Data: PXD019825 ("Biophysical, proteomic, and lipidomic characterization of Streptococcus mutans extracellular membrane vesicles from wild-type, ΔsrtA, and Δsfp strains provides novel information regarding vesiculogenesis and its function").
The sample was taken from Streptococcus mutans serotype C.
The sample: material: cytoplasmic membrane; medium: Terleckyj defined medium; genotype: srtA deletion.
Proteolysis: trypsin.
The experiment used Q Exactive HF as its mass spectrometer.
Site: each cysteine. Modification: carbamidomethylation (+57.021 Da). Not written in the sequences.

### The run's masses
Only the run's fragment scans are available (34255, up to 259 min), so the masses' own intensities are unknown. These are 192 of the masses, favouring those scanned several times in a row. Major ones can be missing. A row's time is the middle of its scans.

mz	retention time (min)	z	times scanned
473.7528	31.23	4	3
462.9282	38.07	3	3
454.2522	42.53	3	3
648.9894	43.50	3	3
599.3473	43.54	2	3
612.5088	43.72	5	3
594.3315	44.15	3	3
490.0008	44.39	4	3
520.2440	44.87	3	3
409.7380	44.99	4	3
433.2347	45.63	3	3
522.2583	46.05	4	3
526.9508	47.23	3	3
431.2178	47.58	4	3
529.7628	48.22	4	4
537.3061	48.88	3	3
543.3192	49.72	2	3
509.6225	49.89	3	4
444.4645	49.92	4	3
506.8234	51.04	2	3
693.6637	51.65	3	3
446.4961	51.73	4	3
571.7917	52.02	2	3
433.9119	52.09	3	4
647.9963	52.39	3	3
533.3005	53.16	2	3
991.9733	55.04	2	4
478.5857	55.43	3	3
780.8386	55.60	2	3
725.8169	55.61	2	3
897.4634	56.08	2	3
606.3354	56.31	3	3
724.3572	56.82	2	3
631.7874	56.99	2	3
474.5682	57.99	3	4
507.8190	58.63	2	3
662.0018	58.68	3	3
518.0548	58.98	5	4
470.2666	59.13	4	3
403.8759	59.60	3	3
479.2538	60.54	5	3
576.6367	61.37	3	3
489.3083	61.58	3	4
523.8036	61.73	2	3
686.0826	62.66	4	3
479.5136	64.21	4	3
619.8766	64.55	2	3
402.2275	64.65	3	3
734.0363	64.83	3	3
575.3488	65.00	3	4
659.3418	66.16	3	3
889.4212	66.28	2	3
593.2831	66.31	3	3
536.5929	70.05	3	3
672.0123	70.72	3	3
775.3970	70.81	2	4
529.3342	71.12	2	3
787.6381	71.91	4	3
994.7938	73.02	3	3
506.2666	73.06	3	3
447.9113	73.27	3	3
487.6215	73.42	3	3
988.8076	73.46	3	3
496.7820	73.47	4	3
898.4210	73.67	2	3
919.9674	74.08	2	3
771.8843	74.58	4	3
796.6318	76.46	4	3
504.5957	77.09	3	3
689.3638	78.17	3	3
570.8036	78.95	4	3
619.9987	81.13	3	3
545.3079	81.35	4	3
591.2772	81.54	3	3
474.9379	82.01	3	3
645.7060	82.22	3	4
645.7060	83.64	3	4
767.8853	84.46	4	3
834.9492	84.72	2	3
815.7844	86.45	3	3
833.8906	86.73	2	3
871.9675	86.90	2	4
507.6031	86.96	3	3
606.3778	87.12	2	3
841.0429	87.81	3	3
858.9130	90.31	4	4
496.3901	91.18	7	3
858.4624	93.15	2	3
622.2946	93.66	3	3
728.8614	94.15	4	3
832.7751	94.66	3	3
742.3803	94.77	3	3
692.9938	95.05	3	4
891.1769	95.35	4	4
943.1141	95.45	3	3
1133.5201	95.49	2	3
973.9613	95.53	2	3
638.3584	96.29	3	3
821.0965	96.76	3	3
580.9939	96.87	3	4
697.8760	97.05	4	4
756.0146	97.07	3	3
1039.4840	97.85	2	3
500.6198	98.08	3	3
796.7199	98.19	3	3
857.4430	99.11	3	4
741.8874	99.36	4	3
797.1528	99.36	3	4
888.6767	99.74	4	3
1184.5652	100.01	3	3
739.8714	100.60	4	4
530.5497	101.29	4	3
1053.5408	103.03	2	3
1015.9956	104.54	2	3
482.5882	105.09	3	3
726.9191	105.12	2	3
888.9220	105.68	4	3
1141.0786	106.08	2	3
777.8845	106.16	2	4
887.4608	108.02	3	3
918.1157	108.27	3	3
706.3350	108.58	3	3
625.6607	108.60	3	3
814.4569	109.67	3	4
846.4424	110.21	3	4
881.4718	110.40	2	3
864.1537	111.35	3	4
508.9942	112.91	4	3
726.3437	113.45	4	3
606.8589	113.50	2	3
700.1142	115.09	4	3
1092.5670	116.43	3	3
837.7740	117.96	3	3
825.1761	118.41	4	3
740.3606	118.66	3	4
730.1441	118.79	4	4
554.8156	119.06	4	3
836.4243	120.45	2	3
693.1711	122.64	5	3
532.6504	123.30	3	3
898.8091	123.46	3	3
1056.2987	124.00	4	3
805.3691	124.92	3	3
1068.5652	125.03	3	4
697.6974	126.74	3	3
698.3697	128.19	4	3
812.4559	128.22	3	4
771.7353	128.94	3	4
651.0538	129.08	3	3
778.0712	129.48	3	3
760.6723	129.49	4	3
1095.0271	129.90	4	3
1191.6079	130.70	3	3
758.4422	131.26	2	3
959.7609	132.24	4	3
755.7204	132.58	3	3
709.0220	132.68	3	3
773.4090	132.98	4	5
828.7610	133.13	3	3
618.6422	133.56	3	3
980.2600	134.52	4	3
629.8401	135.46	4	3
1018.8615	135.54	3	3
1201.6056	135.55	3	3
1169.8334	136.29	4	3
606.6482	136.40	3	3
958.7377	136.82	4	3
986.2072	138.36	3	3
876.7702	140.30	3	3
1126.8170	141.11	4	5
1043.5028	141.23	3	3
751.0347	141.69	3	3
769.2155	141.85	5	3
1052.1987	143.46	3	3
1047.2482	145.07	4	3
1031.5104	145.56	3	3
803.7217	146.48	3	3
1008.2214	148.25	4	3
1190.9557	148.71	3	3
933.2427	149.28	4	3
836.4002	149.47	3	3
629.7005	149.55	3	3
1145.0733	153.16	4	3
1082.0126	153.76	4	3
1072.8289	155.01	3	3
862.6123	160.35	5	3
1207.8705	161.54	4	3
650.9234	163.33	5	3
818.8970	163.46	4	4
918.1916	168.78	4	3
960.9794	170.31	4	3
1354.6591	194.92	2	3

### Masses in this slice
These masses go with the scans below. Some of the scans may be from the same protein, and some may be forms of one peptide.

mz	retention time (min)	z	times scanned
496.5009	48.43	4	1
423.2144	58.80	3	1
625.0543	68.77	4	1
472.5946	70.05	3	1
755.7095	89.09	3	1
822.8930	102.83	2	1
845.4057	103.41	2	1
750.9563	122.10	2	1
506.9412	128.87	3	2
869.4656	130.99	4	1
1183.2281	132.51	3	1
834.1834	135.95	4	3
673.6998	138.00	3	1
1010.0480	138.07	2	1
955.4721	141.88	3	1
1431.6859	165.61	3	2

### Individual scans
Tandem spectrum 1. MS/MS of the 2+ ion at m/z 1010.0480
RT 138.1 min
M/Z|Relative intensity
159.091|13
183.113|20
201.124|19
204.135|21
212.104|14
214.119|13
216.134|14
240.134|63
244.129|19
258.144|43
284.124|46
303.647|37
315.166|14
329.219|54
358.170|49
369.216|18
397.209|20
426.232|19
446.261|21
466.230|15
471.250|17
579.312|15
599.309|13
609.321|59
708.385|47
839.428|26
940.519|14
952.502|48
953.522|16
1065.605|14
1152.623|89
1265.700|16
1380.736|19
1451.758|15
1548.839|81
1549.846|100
Suggested sequence: ISGVNPADISILMVYLEGK
Probability correct: 99%
Protein: tRNA uridine 5-carboxymethylaminomethyl modification enzyme MnmG (mnmG, Q8DRS6)
Marked peaks: b2-H2O (183.11) | b2 (201.12) | y2 (204.14) | int NP (212.10) | int VN (214.12) | b3-H2O (240.13) | int SGV (244.13) | b3 (258.14) | int PAD (284.12) | y3-H2O (315.17) | int SGVN (358.17) | int PADI (397.21) | y4 (446.26) | b5 (471.25) | y5 (609.32) | y6 (708.39) | y7 (839.43) | y8 (952.50) | y18(2+) (953.52) | y9 (1065.61) | y10 (1152.62) | y11 (1265.70) | y12 (1380.74) | y13 (1451.76) | y14 (1548.84) | y14 M+1 (1549.85)

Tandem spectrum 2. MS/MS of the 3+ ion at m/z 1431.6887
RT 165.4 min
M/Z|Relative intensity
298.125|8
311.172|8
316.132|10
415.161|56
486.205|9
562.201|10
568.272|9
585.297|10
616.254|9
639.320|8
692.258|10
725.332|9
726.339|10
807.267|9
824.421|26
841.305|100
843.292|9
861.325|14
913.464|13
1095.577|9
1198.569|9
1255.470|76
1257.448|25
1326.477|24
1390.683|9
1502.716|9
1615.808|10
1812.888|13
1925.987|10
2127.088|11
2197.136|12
Suggested sequence: no reliable match

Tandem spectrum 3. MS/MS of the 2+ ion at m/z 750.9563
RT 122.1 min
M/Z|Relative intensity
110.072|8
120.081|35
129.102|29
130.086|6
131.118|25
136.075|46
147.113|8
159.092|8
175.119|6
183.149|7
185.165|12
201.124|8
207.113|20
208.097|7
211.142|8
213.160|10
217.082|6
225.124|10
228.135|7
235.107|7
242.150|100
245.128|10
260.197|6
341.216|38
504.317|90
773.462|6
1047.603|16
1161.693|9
Suggested sequence: LQVLSELTIPFLK
Probability correct: 99%
Protein: Ribosomal RNA small subunit methyltransferase G (rsmG, Q93D95)
Marked peaks: imm. F (120.08) | y1-H2O (129.10) | y1-NH3 (130.09) | y1 (147.11) | int IP-CO (183.15) | int VL-CO (185.17) | int LS (201.12) | int IP (211.14) | int VL (213.16) | int SE (217.08) | b2-NH3 (225.12) | int QV (228.14) | b2 (242.15) | int PF (245.13) | y2 (260.20) | b3 (341.22) | y4 (504.32) | y9 (1047.60)

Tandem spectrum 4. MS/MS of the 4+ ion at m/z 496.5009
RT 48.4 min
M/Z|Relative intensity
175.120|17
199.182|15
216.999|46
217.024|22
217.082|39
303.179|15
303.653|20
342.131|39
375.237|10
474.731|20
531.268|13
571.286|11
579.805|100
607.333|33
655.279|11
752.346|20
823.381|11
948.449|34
Suggested sequence: RVHDVPEDLVAPYESEK
Probability correct: 90%
Protein: Acyl-[acyl-carrier-protein] thioesterase (IGS65_001560, A0AAX1K3G6)
Marked peaks: int PED (342.13) | b8(2+) (474.73) | b9(2+) (531.27) | b5 (607.33) | y6 (752.35) | y7 (823.38) | b8 (948.45)

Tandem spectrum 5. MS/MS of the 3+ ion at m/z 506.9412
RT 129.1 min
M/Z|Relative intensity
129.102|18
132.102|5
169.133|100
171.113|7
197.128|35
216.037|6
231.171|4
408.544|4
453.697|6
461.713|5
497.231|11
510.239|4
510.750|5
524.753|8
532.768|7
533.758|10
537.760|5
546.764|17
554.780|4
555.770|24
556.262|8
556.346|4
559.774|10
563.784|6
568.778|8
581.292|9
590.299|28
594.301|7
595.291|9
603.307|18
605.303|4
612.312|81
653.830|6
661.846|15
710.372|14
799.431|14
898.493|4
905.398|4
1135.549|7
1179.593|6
Suggested sequence: VATLEGLPESIFDK
Probability correct: 60%
Protein: phosphoserine phosphatase (serB, Q8DTQ8), if the peptide is right
Marked peaks: y1-H2O (129.10) | b2 (171.11) | y13(2+) (710.37)

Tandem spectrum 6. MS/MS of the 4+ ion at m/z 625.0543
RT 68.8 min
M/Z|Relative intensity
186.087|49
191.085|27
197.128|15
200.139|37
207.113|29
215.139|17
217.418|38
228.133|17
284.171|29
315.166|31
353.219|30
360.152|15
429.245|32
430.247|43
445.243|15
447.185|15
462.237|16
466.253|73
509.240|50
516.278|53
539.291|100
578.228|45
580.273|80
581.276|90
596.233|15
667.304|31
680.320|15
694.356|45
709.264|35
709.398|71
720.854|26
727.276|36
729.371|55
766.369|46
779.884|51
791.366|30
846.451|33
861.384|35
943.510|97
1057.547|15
Suggested sequence: MSFETMVLTGSNAANPHGLPASHK
Probability correct: 90%
Protein: PepQ (pepQ, O30666)
Marked peaks: int NA (186.09) | a2 (191.09) | int LT-H2O (197.13) | int LT (215.14) | y2 (284.17) | int TGSN (360.15) | int TMVL (445.24) | y5 (539.29) | b5-H2O (578.23) | b5 (596.23) | b6-H2O (709.26) | y7 (709.40) | y15-NH3(2+) (720.85) | b6 (727.28) | y15(2+) (729.37) | y16(2+) (779.88) | y8 (846.45) | y9 (943.51) | y10 (1057.55)

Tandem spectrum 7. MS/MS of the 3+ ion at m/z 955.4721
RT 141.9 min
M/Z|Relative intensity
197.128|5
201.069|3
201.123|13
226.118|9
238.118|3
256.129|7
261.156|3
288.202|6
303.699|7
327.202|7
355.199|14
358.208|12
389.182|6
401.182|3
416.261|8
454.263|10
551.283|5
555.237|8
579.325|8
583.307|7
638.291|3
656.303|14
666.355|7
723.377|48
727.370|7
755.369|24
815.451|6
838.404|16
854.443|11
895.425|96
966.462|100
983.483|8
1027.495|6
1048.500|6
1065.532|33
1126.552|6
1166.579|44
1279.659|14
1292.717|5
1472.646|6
Suggested sequence: no confident match

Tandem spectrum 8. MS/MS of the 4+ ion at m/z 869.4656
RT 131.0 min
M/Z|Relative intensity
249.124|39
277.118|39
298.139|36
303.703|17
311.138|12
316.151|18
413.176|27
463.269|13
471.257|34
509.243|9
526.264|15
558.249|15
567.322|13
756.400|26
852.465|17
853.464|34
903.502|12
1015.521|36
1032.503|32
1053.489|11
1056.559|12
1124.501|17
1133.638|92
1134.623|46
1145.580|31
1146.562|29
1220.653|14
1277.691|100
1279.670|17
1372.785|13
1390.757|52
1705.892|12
Suggested sequence: unidentified

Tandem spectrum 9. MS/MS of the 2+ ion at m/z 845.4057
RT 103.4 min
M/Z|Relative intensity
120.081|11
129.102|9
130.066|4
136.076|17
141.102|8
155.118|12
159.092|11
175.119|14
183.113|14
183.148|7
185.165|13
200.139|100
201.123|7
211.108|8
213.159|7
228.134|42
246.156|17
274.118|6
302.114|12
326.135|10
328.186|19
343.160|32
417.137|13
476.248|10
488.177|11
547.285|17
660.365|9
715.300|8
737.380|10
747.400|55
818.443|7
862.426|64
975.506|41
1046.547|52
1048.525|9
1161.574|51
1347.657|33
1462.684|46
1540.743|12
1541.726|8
Suggested sequence: NIDWDAIDSIATEAR
Probability correct: 99%
Protein: tRNA uridine 5-carboxymethylaminomethyl modification enzyme MnmG (mnmG, Q8DRS6)
Marked peaks: imm. W (159.09) | y1 (175.12) | int SI-H2O (183.11) | a2 (200.14) | int SI (201.12) | b2-NH3 (211.11) | b2 (228.13) | y2 (246.16) | int DW-CO (274.12) | int DW (302.11) | b3-NH3 (326.14) | b3 (343.16) | int DWD (417.14) | y4 (476.25) | int DWDA (488.18) | y5 (547.29) | y6 (660.37) | b6 (715.30) | y7 (747.40) | y8 (862.43) | y9 (975.51) | y10 (1046.55) | y11 (1161.57) | y12 (1347.66) | y13 (1462.68)

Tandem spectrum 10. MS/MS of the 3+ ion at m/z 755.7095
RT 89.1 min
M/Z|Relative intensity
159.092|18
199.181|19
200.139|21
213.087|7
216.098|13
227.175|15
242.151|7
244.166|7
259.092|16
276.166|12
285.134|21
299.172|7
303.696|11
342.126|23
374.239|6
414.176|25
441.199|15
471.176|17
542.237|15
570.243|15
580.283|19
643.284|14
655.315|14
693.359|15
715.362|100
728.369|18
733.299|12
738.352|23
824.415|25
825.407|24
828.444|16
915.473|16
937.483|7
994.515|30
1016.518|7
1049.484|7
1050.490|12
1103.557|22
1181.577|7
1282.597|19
Suggested sequence: ETEEVYIQGLSTSLPEDVQK
Probability correct: 90%
Protein: tRNA uridine 5-carboxymethylaminomethyl modification enzyme MnmG (mnmG, Q8DRS6)
Marked peaks: b2-H2O (213.09) | int IQG (299.17) | b3-H2O (342.13) | y3 (374.24) | int PEDV (441.20) | b4-H2O (471.18) | b5-H2O (570.24) | y6 (715.36) | b6-H2O (733.30) | y7 (828.44) | y8 (915.47) | y9 (1016.52) | b9 (1049.48) | y10 (1103.56)

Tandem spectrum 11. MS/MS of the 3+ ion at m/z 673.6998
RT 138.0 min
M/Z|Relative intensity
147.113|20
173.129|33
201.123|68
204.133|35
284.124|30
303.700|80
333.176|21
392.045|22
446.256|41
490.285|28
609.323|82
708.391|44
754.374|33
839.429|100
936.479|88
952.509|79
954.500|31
Same neutral mass as scan 1, in a different charge state and at about the same time. Shared peaks include that scan's b2, y2, y4, y5, y6, y7 and y8.
Suggested sequence: ISGVNPADISILMVYLEGK
Probability correct: 99%
Protein: tRNA uridine 5-carboxymethylaminomethyl modification enzyme MnmG (mnmG, Q8DRS6)
Marked peaks: y1 (147.11) | a2 (173.13) | b2 (201.12) | y2 (204.13) | int PAD (284.12) | y3 (333.18) | y4 (446.26) | y5 (609.32) | y6 (708.39) | b8 (754.37) | y7 (839.43) | b10-H2O (936.48) | y8 (952.51) | b10 (954.50)

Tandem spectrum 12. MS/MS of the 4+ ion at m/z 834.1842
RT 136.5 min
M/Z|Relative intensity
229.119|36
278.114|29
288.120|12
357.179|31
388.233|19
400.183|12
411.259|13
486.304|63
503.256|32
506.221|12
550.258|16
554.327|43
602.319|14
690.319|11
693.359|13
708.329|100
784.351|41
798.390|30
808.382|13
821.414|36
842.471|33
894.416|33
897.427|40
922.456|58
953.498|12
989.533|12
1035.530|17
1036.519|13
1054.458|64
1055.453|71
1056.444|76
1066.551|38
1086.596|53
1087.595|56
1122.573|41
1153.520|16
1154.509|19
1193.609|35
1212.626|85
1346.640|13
Suggested sequence: DIYNICLEAQLTALDFIKPGVSAAQVDAAAR
Probability correct: 60%
Protein: PepQ (pepQ, O30666), if the peptide is right
Marked peaks: b2 (229.12) | y7-NH3(2+) (357.18) | y4 (388.23) | y5 (503.26) | b4 (506.22) | y6 (602.32) | y13 (1212.63)

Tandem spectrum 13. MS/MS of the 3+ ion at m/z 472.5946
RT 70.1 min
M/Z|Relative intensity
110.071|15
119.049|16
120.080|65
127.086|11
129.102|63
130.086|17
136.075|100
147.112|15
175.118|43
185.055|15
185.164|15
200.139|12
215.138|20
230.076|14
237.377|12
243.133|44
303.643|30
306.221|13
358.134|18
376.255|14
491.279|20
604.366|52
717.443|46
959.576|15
Suggested sequence: DNQVLEILDKTK
Probability correct: 99%
Protein: HAD-IA family hydrolase (IGS65_001930, A0AAX1K3B5)
Marked peaks: y1-H2O (129.10) | y1-NH3 (130.09) | y1 (147.11) | b2 (230.08) | b3 (358.13) | y3 (376.26) | y4 (491.28) | y5 (604.37) | y6 (717.44) | y8 (959.58)

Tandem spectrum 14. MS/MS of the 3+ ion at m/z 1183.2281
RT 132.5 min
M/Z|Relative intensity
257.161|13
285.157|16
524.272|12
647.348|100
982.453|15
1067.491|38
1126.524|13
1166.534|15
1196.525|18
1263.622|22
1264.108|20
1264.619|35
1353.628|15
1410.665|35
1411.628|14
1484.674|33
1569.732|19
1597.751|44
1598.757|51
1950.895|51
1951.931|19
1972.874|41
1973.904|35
Suggested sequence: AGGVAEFQVTELEMIPQSEVTLEGEDLETFEK with a sodium ion in place of a proton (+21.982 Da); the site is not settled
Probability correct: 40%
Protein: Probable transcriptional regulatory protein SMU_1789c (SMU_1789c, Q8DSJ4), if the peptide is right
Marked peaks: a4 (257.16) | b4 (285.16) | y4 (524.27) | b10 (982.45) | y9 (1067.49) | y10 (1196.53) | b13 (1353.63) | y12 (1410.67) | b14 (1484.67) | b15 (1597.75) | b15 M+1 (1598.76) | y17 (1950.90)

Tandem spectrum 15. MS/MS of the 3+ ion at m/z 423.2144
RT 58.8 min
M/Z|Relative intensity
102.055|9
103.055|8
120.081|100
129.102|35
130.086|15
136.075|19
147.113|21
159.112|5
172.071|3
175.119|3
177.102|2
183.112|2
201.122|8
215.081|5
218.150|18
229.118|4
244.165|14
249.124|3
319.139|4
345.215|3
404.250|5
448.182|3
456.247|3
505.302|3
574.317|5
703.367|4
Suggested sequence: NGFEVFTQTPK
Probability correct: 99%
Protein: PepQ (pepQ, O30666)
Marked peaks: imm. E (102.06) | imm. F (120.08) | y1-H2O (129.10) | y1-NH3 (130.09) | y1 (147.11) | b2 (172.07) | int EV-CO (201.12) | int EV (229.12) | y2 (244.17) | int FT (249.12) | b3 (319.14) | y3 (345.22) | b4 (448.18) | y4-NH3 (456.25) | y5 (574.32)

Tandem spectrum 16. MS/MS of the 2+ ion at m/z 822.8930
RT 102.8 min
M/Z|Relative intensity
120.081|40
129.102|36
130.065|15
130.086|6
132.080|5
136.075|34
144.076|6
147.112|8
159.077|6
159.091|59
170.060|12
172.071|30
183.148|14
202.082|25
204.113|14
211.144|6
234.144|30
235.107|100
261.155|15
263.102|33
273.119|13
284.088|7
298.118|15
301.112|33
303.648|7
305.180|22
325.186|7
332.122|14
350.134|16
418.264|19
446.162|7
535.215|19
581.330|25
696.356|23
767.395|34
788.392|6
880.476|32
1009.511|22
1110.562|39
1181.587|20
Suggested sequence: DFSNATELADYLASK
Probability correct: 99%
Protein: Argininosuccinate lyase (argH, Q8DVX5)
Marked peaks: imm. F (120.08) | y1-H2O (129.10) | y1-NH3 (130.09) | imm. Y (136.08) | y1 (147.11) | int AS (159.08) | int SN (202.08) | y2 (234.14) | a2 (235.11) | b2 (263.10) | int SNA (273.12) | y3 (305.18) | b3-H2O (332.12) | b3 (350.13) | y4 (418.26) | b4-H2O (446.16) | b5 (535.22) | y5 (581.33) | y6 (696.36) | y7 (767.40) | y8 (880.48) | y9 (1009.51) | y10 (1110.56) | y11 (1181.59)

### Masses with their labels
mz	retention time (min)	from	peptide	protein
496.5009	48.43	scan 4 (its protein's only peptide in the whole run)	RVHDVPEDLVAPYESEK	Acyl-[acyl-carrier-protein] thioesterase (A0AAX1K3G6) (rests on one peptide)
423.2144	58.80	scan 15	NGFEVFTQTPK	pepQ
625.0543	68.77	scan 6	MSFETMVLTGSNAANPHGLPASHK	pepQ
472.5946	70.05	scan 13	DNQVLEILDKTK	HAD-IA family hydrolase (A0AAX1K3B5)
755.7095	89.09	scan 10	ETEEVYIQGLSTSLPEDVQK	mnmG
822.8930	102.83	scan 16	DFSNATELADYLASK	argH
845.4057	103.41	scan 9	NIDWDAIDSIATEAR	mnmG
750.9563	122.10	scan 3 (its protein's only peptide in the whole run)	LQVLSELTIPFLK	rsmG (rests on one peptide)
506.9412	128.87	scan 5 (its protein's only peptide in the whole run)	VATLEGLPESIFDK (uncertain)	serB, if the peptide is right (rests on one peptide)
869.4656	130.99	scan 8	no label	-
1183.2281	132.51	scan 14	AGGVAEFQVTELEMIPQSEVTLEGEDLETFEK with a sodium ion in place of a proton (+21.982 Da) (unlocalised) (only a guess)	SMU_1789c, if the peptide is right
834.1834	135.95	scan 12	DIYNICLEAQLTALDFIKPGVSAAQVDAAAR (uncertain)	pepQ, if the peptide is right
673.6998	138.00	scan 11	ISGVNPADISILMVYLEGK	mnmG
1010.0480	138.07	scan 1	ISGVNPADISILMVYLEGK	mnmG
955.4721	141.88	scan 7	no label	-
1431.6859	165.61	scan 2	no label	-

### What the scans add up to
- Scans 1, 9, 10 and 11: 3 peptides of tRNA uridine 5-carboxymethylaminomethyl modification enzyme MnmG (mnmG, Q8DRS6). These scans cover residues 306-325, 576-590 and 607-625 of its 631 residues.
- Scans 6 and 15: 2 peptides of PepQ (pepQ, O30666). These scans cover residues 185-208 and 344-354 of its 359 residues. Scan 12 may belong here too.